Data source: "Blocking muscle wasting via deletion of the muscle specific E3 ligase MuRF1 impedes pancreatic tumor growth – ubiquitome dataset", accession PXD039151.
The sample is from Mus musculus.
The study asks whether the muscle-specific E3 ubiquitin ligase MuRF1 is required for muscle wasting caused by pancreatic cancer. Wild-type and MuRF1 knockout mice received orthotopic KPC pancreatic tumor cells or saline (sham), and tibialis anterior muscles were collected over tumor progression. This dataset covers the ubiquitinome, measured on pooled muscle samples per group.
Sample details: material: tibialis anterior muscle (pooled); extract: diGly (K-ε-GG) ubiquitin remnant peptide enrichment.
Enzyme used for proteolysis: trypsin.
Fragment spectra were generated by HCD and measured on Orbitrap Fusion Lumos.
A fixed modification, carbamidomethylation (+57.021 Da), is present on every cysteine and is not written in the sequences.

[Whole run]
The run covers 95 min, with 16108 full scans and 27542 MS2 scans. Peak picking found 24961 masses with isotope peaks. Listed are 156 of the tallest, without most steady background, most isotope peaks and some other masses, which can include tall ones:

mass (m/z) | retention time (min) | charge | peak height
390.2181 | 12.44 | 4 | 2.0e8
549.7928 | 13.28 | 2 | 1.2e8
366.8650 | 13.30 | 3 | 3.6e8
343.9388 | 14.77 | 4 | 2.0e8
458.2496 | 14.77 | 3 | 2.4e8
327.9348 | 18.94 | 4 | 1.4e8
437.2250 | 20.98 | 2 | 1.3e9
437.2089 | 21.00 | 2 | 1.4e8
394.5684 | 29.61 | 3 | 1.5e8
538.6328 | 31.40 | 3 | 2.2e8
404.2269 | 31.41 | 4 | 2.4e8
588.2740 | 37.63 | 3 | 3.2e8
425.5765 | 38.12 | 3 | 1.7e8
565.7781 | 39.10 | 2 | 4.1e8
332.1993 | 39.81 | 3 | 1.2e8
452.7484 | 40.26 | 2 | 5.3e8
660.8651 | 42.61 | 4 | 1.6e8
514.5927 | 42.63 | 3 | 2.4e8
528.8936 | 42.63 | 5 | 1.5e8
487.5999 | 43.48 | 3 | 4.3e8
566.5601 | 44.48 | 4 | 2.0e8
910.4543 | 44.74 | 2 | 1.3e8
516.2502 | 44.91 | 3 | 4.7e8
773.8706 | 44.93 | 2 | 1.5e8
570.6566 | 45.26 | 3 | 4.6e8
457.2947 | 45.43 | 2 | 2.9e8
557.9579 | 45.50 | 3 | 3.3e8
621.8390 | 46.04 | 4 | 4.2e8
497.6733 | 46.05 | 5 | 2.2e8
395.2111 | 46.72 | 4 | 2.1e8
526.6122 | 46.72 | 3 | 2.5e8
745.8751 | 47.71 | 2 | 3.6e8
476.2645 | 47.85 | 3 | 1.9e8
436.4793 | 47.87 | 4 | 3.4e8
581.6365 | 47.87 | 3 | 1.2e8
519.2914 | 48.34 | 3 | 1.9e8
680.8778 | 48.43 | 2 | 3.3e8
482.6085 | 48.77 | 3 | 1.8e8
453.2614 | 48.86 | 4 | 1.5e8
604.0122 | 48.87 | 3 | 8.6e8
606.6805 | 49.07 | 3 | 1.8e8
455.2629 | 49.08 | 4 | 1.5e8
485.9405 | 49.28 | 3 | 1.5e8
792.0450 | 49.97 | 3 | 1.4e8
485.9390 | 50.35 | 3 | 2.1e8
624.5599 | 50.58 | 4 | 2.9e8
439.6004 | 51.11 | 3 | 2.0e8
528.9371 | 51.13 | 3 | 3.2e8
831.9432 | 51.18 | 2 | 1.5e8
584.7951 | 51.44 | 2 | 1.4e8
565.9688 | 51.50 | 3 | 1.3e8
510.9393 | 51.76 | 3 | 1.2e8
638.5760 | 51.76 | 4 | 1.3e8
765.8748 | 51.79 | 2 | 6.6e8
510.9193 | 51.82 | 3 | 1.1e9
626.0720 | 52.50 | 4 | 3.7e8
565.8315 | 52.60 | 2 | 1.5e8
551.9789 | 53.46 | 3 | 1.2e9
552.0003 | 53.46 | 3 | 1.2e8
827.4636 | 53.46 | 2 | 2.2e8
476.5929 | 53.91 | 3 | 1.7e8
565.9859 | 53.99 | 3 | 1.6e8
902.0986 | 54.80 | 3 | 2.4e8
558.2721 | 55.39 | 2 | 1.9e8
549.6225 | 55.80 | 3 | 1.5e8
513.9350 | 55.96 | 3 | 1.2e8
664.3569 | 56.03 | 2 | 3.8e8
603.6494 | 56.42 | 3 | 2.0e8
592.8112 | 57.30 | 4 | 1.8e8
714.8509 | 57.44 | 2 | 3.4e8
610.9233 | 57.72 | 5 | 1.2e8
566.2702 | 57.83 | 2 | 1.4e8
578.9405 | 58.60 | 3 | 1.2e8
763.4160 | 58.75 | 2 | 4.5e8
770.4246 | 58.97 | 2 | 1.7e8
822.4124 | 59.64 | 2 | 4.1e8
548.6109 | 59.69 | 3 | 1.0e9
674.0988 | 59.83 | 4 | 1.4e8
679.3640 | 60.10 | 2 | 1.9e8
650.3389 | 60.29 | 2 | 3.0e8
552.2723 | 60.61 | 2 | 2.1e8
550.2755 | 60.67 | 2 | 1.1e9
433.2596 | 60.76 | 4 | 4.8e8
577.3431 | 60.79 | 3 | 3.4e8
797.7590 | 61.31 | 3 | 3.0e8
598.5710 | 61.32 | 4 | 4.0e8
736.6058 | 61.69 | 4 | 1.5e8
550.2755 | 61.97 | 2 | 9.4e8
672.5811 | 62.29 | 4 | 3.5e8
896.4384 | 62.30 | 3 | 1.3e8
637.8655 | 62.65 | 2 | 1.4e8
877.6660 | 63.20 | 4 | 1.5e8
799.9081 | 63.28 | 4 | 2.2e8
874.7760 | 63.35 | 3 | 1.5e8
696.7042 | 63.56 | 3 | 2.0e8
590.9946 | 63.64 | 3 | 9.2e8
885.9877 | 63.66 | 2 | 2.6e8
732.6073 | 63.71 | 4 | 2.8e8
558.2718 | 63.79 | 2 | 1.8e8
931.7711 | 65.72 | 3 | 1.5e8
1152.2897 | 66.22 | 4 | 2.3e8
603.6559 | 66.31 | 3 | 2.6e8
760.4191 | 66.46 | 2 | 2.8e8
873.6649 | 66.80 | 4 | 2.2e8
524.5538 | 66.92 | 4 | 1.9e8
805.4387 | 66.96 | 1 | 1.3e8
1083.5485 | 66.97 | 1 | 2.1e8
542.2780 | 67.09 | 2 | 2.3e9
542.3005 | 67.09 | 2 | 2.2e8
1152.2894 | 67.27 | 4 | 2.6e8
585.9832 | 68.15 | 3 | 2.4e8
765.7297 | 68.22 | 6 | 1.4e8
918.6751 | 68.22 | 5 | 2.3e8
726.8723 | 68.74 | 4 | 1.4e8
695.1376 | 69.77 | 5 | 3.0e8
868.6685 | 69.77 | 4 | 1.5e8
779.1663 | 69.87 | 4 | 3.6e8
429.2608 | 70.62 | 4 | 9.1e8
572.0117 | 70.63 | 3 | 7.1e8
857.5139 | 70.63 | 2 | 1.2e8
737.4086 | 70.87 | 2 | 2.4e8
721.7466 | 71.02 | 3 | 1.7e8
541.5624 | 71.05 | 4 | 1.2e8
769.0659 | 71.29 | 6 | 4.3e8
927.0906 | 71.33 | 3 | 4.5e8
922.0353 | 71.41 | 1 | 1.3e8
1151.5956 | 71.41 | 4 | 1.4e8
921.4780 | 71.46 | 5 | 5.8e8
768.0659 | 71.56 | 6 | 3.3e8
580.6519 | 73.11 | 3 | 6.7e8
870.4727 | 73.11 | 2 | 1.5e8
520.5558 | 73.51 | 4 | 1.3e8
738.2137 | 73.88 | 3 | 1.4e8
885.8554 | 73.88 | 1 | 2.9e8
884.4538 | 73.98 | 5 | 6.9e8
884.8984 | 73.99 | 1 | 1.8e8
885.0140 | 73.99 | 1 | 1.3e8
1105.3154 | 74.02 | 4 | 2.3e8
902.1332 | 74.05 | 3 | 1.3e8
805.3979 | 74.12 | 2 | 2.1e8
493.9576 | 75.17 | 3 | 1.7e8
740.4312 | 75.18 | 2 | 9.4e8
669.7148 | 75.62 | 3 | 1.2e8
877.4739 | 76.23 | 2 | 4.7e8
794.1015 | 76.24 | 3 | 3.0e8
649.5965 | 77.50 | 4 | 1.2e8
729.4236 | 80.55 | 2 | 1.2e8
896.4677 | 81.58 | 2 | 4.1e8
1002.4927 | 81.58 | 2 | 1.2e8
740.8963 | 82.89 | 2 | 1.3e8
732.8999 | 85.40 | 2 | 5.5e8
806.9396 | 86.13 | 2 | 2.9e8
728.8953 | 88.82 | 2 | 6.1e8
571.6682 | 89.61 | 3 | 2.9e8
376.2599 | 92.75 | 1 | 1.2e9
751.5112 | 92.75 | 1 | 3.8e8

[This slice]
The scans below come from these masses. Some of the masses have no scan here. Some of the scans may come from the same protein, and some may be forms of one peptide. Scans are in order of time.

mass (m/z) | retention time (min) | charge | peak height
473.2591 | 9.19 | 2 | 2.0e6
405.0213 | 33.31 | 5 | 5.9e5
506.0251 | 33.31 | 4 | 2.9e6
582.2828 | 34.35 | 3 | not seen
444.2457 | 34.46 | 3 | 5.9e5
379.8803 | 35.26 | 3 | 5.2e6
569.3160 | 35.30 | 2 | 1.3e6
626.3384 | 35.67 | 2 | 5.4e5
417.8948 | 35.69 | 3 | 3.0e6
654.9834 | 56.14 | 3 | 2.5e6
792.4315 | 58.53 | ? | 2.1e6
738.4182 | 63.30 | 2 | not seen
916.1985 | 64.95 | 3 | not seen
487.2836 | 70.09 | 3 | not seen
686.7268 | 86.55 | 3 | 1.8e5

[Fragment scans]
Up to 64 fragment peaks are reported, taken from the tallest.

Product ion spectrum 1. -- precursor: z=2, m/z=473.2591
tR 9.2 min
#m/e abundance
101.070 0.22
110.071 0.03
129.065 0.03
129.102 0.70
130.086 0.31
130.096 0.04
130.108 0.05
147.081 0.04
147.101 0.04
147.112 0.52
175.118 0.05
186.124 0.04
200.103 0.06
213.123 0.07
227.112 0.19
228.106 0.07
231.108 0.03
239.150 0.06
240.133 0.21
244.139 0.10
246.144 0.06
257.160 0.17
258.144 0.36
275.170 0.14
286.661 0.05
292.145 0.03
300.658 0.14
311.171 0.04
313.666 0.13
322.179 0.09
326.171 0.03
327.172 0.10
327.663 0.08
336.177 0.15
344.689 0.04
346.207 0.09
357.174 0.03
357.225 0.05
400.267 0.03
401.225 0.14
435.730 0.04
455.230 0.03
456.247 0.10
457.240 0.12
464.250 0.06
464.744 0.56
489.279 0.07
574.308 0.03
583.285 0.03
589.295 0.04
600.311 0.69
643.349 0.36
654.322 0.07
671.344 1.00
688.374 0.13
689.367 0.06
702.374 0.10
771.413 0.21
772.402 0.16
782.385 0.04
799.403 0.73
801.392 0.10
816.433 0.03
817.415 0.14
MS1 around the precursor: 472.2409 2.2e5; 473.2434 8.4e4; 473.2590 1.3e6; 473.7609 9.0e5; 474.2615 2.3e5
Potential peptides:
- SRIDQAQK (prob. 98%)
Protein: Troponin T, fast skeletal muscle (Tnnt3, Q9QZ47)
Annotated peaks: {"101.070": "imm(Q)", "129.102": "y(1)-H2O", "130.086": "y(1)-NH3", "147.112": "y(1)", "200.103": "int. QA", "227.112": "b(2)-NH3", "244.139": "b(2)", "257.160": "y(2)-H2O", "258.144": "y(2)-NH3", "275.170": "y(2)", "292.145": "b(5)-NH3++", "300.658": "b(5)++", "327.172": "b(6)-H2O++", "327.663": "b(6)-NH3++", "336.177": "b(6)++", "346.207": "y(3)", "357.174": "int. IDQ", "357.225": "b(3)", "455.230": "b(4)-NH3", "457.240": "y(4)-NH3", "464.250": "precursor-H2O++", "464.744": "precursor-NH3++", "583.285": "b(5)-NH3", "589.295": "y(5)", "600.311": "b(5)", "643.349": "a(6)", "654.322": "b(6)-NH3", "671.344": "b(6)", "702.374": "y(6)", "771.413": "a(7)", "782.385": "b(7)-NH3", "799.403": "b(7)"}

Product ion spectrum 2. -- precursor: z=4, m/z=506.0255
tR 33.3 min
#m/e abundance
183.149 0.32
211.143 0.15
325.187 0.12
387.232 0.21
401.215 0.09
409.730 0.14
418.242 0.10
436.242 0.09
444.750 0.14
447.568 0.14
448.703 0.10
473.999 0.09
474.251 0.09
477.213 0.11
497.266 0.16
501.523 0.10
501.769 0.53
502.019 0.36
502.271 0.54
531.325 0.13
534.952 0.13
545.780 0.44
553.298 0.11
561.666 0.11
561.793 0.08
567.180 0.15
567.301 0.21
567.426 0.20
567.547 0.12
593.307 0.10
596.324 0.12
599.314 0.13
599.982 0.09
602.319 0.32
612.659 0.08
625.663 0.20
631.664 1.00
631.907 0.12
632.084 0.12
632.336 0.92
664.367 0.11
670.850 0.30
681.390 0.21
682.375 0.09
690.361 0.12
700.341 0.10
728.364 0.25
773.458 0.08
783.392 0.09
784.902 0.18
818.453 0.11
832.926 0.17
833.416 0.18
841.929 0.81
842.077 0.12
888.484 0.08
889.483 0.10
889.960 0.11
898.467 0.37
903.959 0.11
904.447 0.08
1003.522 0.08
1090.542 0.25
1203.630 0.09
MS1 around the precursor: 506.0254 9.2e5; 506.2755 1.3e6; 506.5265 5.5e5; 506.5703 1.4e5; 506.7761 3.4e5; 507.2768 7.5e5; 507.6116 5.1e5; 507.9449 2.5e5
Potential peptides:
- KPLNIDHLSDDK[GG]LRDK (prob. 99%)
Protein: Troponin T, fast skeletal muscle (Tnnt3, Q9QZ47)
Annotated peaks: {"183.149": "int. PL-CO", "211.143": "int. PL", "325.187": "int. PLN", "387.232": "y(5)++", "401.215": "y(3)-NH3", "409.730": "b(7)++", "418.242": "y(3)", "436.242": "y(6)-NH3++", "444.750": "y(6)++", "447.568": "y(10)+++", "473.999": "y(15)++++", "474.251": "y(15)++++ M+1", "501.523": "precursor-H2O++++", "501.769": "precursor-NH3++++", "502.019": "precursor-NH3++++ M+1", "502.271": "y(7)++", "531.325": "y(4)", "545.780": "y(8)++", "553.298": "int. PLNID", "567.301": "b(10)++", "593.307": "y(9)-H2O++", "599.314": "y(14)+++", "602.319": "y(9)++", "625.663": "b(15)+++", "631.664": "y(15)+++", "664.367": "b(6)-NH3", "670.850": "y(10)++", "681.390": "b(6)", "690.361": "int. PLNIDH", "728.364": "y(11)++", "773.458": "y(5)", "784.902": "y(12)++", "818.453": "b(7)", "832.926": "y(13)-H2O++", "833.416": "y(13)-NH3++", "841.929": "y(13)++", "888.484": "y(6)", "889.960": "y(14)-NH3++", "898.467": "y(14)++", "1003.522": "y(7)", "1090.542": "y(8)", "1203.630": "y(9)"}

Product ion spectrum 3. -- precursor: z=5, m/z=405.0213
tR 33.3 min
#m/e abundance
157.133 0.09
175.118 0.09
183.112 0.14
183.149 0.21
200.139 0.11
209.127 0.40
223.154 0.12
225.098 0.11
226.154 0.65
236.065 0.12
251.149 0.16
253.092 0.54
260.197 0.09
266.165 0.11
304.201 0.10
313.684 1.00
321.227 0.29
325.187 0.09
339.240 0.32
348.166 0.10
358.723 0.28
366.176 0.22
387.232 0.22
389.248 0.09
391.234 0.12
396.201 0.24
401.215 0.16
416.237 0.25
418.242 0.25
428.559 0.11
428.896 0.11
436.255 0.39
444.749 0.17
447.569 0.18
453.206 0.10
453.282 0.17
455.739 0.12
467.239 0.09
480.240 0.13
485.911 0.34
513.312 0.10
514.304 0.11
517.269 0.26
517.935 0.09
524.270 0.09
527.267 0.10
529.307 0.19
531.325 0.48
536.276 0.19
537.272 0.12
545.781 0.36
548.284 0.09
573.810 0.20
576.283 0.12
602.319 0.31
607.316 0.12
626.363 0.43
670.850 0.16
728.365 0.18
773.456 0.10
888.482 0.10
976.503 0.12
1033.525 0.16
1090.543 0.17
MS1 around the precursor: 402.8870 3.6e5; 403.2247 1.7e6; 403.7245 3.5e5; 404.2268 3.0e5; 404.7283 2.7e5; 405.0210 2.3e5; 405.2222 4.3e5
Same neutral mass as scan 2, in a different charge state and at about the same time. Shared peaks include that scan's y(6), y(6)++, y(8), y(8)++, y(9)++, y(10)++, y(10)+++ and y(11)++.
Potential peptides:
- KPLNIDHLSDDK[GG]LRDK (prob. 99%)
Protein: Troponin T, fast skeletal muscle (Tnnt3, Q9QZ47)
Annotated peaks: {"209.127": "b(2)-NH3", "223.154": "int. HL-CO", "225.098": "int. DH-CO", "226.154": "b(2)", "251.149": "int. HL", "253.092": "int. DH", "266.165": "y(4)++", "321.227": "b(3)-H2O", "325.187": "int. PLN", "339.240": "b(3)", "366.176": "int. IDH", "387.232": "y(5)++", "401.215": "y(3)-NH3", "418.242": "y(3)", "436.255": "b(4)-NH3", "444.749": "y(6)++", "447.569": "y(10)+++", "453.206": "int. DHLS", "453.282": "b(4)", "485.911": "y(11)+++", "513.312": "y(4)-H2O", "514.304": "y(4)-NH3", "531.325": "y(4)", "537.272": "y(8)-NH3++", "545.781": "y(8)++", "602.319": "y(9)++", "670.850": "y(10)++", "728.365": "y(11)++", "773.456": "y(5)", "888.482": "y(6)", "1090.543": "y(8)"}

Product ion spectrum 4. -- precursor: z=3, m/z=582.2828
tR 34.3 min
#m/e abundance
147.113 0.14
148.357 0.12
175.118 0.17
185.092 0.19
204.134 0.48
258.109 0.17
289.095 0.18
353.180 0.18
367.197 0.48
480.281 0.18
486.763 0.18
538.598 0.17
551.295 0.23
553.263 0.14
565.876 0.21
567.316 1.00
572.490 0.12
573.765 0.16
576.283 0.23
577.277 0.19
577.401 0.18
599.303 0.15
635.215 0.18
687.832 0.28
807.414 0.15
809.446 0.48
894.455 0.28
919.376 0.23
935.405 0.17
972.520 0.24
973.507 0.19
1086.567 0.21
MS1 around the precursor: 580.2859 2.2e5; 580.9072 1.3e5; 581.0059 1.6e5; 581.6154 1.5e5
Potential peptides:
- QEICQNYK[GG]SLYGK (prob. 99%)
Protein: Annexin A6 (Anxa6, P14824)
Annotated peaks: {"147.113": "y(1)", "204.134": "y(2)", "258.109": "b(2)", "289.095": "int. CQ", "353.180": "b(3)-H2O", "367.197": "y(3)", "480.281": "y(4)", "486.763": "y(7)++", "567.316": "y(5)", "576.283": "precursor-H2O+++", "599.303": "y(9)-NH3++", "687.832": "y(10)++", "809.446": "y(6)", "919.376": "b(7)-NH3", "972.520": "y(7)", "1086.567": "y(8)"}

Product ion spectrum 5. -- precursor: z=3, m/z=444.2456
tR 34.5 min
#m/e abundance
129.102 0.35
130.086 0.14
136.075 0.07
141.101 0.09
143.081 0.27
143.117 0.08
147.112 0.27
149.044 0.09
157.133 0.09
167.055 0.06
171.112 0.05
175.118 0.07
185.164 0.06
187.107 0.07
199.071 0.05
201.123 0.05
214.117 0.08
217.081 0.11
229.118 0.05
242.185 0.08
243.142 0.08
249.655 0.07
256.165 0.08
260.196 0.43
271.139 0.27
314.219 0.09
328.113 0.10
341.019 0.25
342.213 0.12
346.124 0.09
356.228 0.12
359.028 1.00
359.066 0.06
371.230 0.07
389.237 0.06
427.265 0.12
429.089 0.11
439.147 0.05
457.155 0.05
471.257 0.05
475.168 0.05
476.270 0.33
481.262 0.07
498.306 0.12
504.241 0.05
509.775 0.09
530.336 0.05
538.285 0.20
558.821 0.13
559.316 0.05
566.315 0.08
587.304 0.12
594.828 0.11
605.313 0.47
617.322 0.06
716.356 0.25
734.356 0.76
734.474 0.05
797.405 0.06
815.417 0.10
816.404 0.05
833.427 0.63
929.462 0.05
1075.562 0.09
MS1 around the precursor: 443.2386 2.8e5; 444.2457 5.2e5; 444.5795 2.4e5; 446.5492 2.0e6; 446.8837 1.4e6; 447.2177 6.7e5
Potential peptides:
- AALK[GG]VEESELK (prob. 99%)
Protein: Ferroportin (Slc40a1, Q9JHI9)
Annotated peaks: {"129.102": "y(1)-H2O", "130.086": "y(1)-NH3", "143.081": "b(2)", "147.112": "y(1)", "199.071": "int. ES-H2O", "201.123": "int. VE-CO", "217.081": "int. ES", "229.118": "int. VE", "242.185": "y(2)-H2O", "249.655": "b(4)++", "256.165": "b(3)", "260.196": "y(2)", "314.219": "int. K[GG]V-CO", "328.113": "int. EES-H2O", "342.213": "int. K[GG]V", "346.124": "int. EES", "356.228": "int. LK[GG]", "371.230": "y(3)-H2O", "389.237": "y(3)", "427.265": "int. ALK[GG]", "471.257": "int. K[GG]VE", "475.168": "int. EESE", "476.270": "y(4)", "498.306": "b(4)", "538.285": "y(8)++", "587.304": "y(5)-H2O", "594.828": "y(9)++", "605.313": "y(5)", "734.356": "y(6)", "815.417": "y(7)-H2O", "816.404": "y(7)-NH3", "833.427": "y(7)", "1075.562": "y(8)"}

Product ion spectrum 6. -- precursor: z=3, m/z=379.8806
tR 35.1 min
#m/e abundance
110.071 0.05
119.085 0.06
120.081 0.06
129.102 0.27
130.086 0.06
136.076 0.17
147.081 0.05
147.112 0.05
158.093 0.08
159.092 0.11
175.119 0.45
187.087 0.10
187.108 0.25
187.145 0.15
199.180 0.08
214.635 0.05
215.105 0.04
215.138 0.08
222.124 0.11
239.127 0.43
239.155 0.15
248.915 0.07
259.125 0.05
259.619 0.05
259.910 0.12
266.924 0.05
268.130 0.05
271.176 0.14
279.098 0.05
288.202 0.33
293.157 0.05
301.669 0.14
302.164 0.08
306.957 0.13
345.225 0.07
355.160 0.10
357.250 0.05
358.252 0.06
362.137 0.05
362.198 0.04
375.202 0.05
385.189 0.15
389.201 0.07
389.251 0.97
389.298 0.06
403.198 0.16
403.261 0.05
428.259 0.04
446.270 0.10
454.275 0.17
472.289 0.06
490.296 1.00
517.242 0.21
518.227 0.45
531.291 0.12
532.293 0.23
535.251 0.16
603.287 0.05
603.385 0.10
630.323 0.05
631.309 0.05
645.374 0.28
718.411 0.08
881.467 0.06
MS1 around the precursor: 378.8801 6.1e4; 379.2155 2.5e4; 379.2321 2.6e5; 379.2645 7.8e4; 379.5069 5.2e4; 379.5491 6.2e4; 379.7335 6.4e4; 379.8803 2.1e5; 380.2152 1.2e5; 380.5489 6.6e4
Potential peptides:
- QKYDITTLR (prob. 99%)
Protein: Troponin T, fast skeletal muscle (Tnnt3, Q9QZ47)
Annotated peaks: {"120.081": "b(2)-H2O++", "136.076": "imm(Y)", "158.093": "y(1)-NH3", "175.119": "y(1)", "187.145": "int. IT-CO", "215.138": "int. IT", "259.125": "b(4)-H2O++", "259.619": "b(4)-NH3++", "268.130": "b(4)++", "271.176": "y(2)-NH3", "279.098": "int. YD", "288.202": "y(2)", "389.251": "y(3)", "403.198": "b(3)-NH3", "472.289": "y(4)-H2O", "490.296": "y(4)", "517.242": "b(4)-H2O", "518.227": "b(4)-NH3", "535.251": "b(4)", "603.385": "y(5)", "630.323": "b(5)-H2O", "631.309": "b(5)-NH3", "718.411": "y(6)", "881.467": "y(7)"}

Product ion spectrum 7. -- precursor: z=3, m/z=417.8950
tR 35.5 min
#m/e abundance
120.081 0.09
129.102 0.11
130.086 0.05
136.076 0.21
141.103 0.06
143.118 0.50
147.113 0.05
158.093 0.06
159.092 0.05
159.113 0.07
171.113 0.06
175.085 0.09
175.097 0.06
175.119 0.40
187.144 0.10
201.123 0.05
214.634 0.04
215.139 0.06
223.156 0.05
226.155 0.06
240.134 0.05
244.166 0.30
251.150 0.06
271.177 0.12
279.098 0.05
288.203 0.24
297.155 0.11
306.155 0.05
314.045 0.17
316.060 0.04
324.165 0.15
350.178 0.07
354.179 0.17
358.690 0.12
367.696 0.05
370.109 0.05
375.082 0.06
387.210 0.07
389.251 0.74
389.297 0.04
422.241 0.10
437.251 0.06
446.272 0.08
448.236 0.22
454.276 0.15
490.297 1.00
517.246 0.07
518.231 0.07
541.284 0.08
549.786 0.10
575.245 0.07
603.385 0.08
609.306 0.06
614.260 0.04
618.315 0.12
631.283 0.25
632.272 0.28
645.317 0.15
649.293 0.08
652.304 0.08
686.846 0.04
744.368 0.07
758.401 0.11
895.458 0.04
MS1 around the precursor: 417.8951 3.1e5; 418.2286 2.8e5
Against scan 6, this peptide measures about 114.04 Da heavier. The peaks in common include scan 6's y(1), y(2), y(3), y(4) and y(5). Moved by the same mass: that scan's b(4) to 649.293.
Potential peptides:
- QK[GG]YDITTLR (prob. 99%)
Protein: Troponin T, fast skeletal muscle (Tnnt3, Q9QZ47)
Annotated peaks: {"136.076": "imm(Y)", "158.093": "y(1)-NH3", "175.119": "y(1)", "187.144": "int. IT-CO", "215.139": "int. IT", "271.177": "y(2)-NH3", "279.098": "int. YD", "288.203": "y(2)", "354.179": "b(2)-NH3", "389.251": "y(3)", "490.297": "y(4)", "517.246": "b(3)-NH3", "603.385": "y(5)", "631.283": "b(4)-H2O", "632.272": "b(4)-NH3", "649.293": "b(4)", "744.368": "b(5)-H2O"}

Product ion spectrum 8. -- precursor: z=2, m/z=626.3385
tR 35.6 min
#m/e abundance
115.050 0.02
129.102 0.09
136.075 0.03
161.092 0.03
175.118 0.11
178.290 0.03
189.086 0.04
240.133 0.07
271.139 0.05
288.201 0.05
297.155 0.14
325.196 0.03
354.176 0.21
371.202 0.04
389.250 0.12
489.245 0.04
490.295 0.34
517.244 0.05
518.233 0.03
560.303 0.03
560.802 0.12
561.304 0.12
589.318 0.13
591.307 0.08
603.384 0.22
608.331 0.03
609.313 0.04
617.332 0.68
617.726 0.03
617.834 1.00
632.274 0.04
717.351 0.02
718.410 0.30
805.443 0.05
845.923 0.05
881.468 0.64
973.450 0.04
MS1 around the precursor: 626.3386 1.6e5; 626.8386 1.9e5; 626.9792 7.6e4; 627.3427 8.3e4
Same neutral mass as scan 7, at another charge and at about the same time. Recurring here: scan 7's y(1), y(2), y(3), y(4) and y(5).
Potential peptides:
- QK[GG]YDITTLR (prob. 99%)
Protein: Troponin T, fast skeletal muscle (Tnnt3, Q9QZ47)
Annotated peaks: {"136.075": "imm(Y)", "175.118": "y(1)", "288.201": "y(2)", "354.176": "b(2)-NH3", "371.202": "b(2)", "389.250": "y(3)", "490.295": "y(4)", "517.244": "b(3)-NH3", "603.384": "y(5)", "617.332": "precursor-H2O++", "617.834": "precursor-H2O++ M+1", "718.410": "y(6)", "881.468": "y(7)"}

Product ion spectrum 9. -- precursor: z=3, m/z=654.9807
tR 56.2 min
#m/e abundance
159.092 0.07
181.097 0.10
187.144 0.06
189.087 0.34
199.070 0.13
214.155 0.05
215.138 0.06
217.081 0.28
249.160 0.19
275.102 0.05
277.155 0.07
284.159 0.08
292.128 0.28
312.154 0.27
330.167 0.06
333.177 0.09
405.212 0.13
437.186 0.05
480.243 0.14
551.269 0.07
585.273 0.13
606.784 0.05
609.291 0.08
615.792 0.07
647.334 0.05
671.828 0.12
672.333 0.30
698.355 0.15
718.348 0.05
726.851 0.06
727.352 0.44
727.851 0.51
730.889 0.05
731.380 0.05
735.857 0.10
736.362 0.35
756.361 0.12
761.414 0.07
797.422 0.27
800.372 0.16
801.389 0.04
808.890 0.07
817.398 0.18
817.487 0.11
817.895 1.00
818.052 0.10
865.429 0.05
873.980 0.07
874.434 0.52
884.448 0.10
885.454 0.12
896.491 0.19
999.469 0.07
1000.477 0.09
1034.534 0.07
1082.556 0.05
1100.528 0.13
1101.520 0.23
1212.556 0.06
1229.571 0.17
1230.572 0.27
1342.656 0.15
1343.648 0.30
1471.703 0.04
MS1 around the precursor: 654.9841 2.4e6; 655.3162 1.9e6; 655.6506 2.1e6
Potential peptides:
- DTLYQLETDKFEFGEK (prob. 99%)
Protein: Troponin T, fast skeletal muscle (Tnnt3, Q9QZ47)
Annotated peaks: {"189.087": "a(2)", "199.070": "b(2)-H2O", "217.081": "b(2)", "312.154": "b(3)-H2O", "330.167": "b(3)", "333.177": "y(3)", "405.212": "int. LYQ", "480.243": "y(4)", "606.784": "y(10)-NH3++", "609.291": "y(5)", "671.828": "y(11)++", "726.851": "y(12)-H2O++", "727.352": "y(12)-NH3++", "727.851": "y(12)-NH3++ M+1", "735.857": "y(12)++", "756.361": "y(6)", "808.890": "y(13)-NH3++", "817.398": "y(13)++", "865.429": "y(14)-NH3++", "884.448": "y(7)", "999.469": "y(8)", "1100.528": "y(9)", "1212.556": "y(10)-NH3", "1229.571": "y(10)", "1342.656": "y(11)"}

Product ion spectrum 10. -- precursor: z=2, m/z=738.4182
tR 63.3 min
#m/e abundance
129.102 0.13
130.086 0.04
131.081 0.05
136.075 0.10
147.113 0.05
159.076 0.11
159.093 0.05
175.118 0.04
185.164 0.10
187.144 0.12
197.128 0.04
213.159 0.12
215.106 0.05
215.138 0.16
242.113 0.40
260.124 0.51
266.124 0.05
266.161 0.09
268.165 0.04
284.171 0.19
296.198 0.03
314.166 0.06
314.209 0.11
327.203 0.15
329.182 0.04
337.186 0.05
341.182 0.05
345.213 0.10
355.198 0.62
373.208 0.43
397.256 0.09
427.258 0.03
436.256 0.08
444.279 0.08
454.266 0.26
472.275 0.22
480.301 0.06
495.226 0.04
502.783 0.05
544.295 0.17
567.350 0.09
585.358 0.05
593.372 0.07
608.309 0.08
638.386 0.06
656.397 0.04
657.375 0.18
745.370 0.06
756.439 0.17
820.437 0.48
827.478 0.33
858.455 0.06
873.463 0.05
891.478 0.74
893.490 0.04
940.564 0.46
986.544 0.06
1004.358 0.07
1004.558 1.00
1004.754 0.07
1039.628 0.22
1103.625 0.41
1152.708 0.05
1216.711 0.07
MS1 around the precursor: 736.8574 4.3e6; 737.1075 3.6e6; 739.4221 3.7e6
Potential peptides:
- SATLVLAYLM[Oxidation]IHK (prob. 99%)
Protein: Dual specificity phosphatase 29 (Dusp29, Q8BK84)
Annotated peaks: {"129.102": "y(1)-H2O", "130.086": "y(1)-NH3", "131.081": "a(2)", "136.075": "imm(Y)", "147.113": "y(1)", "159.076": "b(2)", "185.164": "int. LV-CO", "187.144": "int. TL-CO", "197.128": "int. TL-H2O", "213.159": "int. LV", "215.138": "int. TL", "242.113": "b(3)-H2O", "260.124": "b(3)", "266.161": "y(2)-H2O", "284.171": "y(2)", "296.198": "int. TLV-H2O", "314.209": "int. TLV", "345.213": "a(4)", "355.198": "b(4)-H2O", "373.208": "b(4)", "397.256": "y(3)", "444.279": "a(5)", "454.266": "b(5)-H2O", "472.275": "b(5)", "495.226": "int. AYLM[Oxidation]", "502.783": "y(8)++", "544.295": "y(4)", "567.350": "b(6)-H2O", "585.358": "b(6)", "593.372": "y(5)-CH4SO", "638.386": "b(7)-H2O", "656.397": "b(7)", "657.375": "y(5)", "756.439": "y(6)-CH4SO", "820.437": "y(6)", "827.478": "y(7)-CH4SO", "891.478": "y(7)", "940.564": "y(8)-CH4SO", "1004.558": "y(8)", "1039.628": "y(9)-CH4SO", "1103.625": "y(9)", "1152.708": "y(10)-CH4SO", "1216.711": "y(10)"}

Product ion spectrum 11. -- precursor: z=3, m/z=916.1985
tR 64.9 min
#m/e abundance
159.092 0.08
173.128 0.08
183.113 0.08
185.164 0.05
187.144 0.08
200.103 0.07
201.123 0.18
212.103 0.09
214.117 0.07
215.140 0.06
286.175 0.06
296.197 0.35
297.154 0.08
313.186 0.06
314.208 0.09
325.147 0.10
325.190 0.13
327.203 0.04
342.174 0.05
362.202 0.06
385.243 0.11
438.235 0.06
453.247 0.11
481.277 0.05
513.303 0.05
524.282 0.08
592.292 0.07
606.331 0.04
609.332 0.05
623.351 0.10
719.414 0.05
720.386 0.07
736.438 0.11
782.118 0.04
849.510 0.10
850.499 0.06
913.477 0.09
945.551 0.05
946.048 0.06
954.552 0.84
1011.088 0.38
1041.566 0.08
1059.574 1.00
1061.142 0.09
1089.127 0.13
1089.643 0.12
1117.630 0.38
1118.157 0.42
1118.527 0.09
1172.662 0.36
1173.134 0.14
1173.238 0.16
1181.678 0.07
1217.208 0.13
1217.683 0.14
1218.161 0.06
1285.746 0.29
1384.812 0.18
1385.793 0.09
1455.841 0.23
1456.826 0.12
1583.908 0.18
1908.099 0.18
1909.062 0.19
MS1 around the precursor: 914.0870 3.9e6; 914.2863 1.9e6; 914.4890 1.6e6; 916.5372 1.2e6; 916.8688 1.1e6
Potential peptides:
- VTIAQGGVLPNIQAVLLPK[GG]KTESQK (prob. 95%)
- VTIAQGGVLPNIQAVLLPKK[GG]TESQK (prob. 5%)
These differ only in where the modification sits.
Protein: Histone H2A.J (H2aj, Q8R1M2)
Annotated peaks for the leading candidate: {"173.128": "a(2)", "183.113": "b(2)-H2O", "187.144": "int. TI-CO", "200.103": "int. AQ", "201.123": "b(2)", "212.103": "int. PN", "214.117": "int. GGV", "215.140": "int. TI", "286.175": "int. TIA", "296.197": "b(3)-H2O", "313.186": "int. IAQ", "314.208": "b(3)", "327.203": "int. GGVL", "342.174": "int. QGGV", "362.202": "y(3)", "385.243": "b(4)", "453.247": "int. PNIQ", "513.303": "b(5)", "524.282": "int. PNIQA", "592.292": "y(5)", "609.332": "b(7)-H2O", "623.351": "int. PNIQAV", "719.414": "y(12)-H2O++", "720.386": "y(6)", "945.551": "y(16)-H2O++", "946.048": "y(16)-H2O++ M+1", "954.552": "y(16)++", "1011.088": "y(17)++", "1041.566": "y(8)-H2O", "1059.574": "y(8)", "1089.127": "y(19)++", "1172.662": "y(9)", "1181.678": "y(21)++", "1285.746": "y(10)", "1384.812": "y(11)", "1455.841": "y(12)", "1583.908": "y(13)", "1908.099": "y(16)"}

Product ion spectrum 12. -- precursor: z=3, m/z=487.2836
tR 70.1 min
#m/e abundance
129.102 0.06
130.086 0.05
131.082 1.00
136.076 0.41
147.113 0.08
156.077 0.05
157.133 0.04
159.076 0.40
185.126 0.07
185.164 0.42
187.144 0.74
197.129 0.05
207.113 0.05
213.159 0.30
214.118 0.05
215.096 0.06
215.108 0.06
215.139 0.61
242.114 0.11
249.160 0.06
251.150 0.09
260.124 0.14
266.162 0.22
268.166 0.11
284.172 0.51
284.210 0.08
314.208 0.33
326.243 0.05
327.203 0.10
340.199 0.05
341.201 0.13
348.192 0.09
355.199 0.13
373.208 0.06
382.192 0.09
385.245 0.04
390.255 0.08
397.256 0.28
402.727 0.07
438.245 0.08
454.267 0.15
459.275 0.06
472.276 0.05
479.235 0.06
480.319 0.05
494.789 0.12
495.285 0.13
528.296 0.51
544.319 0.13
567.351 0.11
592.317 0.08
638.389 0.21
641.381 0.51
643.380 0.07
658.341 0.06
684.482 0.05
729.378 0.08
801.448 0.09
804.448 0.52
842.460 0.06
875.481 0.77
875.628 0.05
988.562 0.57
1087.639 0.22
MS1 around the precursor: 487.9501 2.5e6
Compared with scan 10, the neutral mass is about 15.99 Da lighter. The peaks in common include scan 10's b(2), b(3), b(4), b(5), y(1), y(2) and y(3). Moved by the same mass: scan 10's y(4) to 528.296, y(5) to 641.381, y(6) to 804.448, y(7) to 875.481, y(8) to 988.562.
Potential peptides:
- SATLVLAYLMIHK (prob. 99%)
Protein: Dual specificity phosphatase 29 (Dusp29, Q8BK84)
Annotated peaks: {"129.102": "y(1)-H2O", "130.086": "y(1)-NH3", "131.082": "a(2)", "136.076": "imm(Y)", "147.113": "y(1)", "159.076": "b(2)", "185.164": "int. LV-CO", "187.144": "int. TL-CO", "197.129": "int. TL-H2O", "213.159": "int. LV", "215.139": "int. TL", "242.114": "b(3)-H2O", "251.150": "int. IH", "260.124": "b(3)", "266.162": "y(2)-H2O", "284.172": "y(2)", "314.208": "int. TLV", "326.243": "int. LVL", "348.192": "int. LAY", "355.199": "b(4)-H2O", "373.208": "b(4)", "382.192": "int. MIH", "385.245": "int. ATLV", "397.256": "y(3)", "402.727": "y(6)++", "438.245": "y(7)++", "454.267": "b(5)-H2O", "472.276": "b(5)", "479.235": "int. AYLM", "494.789": "y(8)++", "495.285": "y(8)++ M+1", "528.296": "y(4)", "544.319": "y(9)++", "567.351": "b(6)-H2O", "638.389": "b(7)-H2O", "641.381": "y(5)", "801.448": "b(8)-H2O", "804.448": "y(6)", "875.481": "y(7)", "988.562": "y(8)", "1087.639": "y(9)"}

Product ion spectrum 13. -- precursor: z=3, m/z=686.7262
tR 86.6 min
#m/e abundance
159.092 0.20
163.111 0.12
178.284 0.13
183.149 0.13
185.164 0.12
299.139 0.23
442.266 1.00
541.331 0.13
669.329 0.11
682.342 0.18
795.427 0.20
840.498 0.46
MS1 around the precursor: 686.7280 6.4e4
Potential peptides:
- YYELLIVNPIWLVPPTK (prob. 90%)
Protein: Chloride channel CLIC-like protein 1 (Clcc1, Q99LI2)
Annotated peaks: {"159.092": "imm(W)", "299.139": "a(2)", "442.266": "y(4)", "541.331": "y(5)", "682.342": "b(5)", "795.427": "b(6)", "840.498": "y(7)"}

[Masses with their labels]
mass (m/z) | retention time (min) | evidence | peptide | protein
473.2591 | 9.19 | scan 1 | SRIDQAQK | Tnnt3
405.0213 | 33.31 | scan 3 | KPLNIDHLSDDK[GG]LRDK | Tnnt3
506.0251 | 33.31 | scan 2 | KPLNIDHLSDDK[GG]LRDK | Tnnt3
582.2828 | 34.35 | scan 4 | QEICQNYK[GG]SLYGK | Anxa6
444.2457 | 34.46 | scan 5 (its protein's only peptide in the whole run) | AALK[GG]VEESELK | Slc40a1 (rests on one peptide)
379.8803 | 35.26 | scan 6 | QKYDITTLR | Tnnt3
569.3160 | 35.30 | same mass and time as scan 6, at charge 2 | QKYDITTLR | Tnnt3
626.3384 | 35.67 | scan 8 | QK[GG]YDITTLR | Tnnt3
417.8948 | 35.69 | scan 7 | QK[GG]YDITTLR | Tnnt3
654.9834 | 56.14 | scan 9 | DTLYQLETDKFEFGEK | Tnnt3
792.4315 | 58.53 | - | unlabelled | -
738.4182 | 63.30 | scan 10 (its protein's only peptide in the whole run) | SATLVLAYLM[Oxidation]IHK | Dusp29 (rests on one peptide)
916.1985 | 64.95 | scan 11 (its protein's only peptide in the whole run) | VTIAQGGVLPNIQAVLLPK[GG]KTESQK (site uncertain) | H2aj (rests on one peptide)
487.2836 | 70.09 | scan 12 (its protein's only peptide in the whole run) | SATLVLAYLMIHK | Dusp29 (rests on one peptide)
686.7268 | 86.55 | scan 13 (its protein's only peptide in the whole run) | YYELLIVNPIWLVPPTK | Clcc1 (rests on one peptide)

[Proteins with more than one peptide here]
- Scans 1, 2, 3, 6, 7, 8 and 9: 4 peptides of Troponin T, fast skeletal muscle (Tnnt3, Q9QZ47). These scans cover residues 198-213, 219-234 and 238-254 of its 272 residues.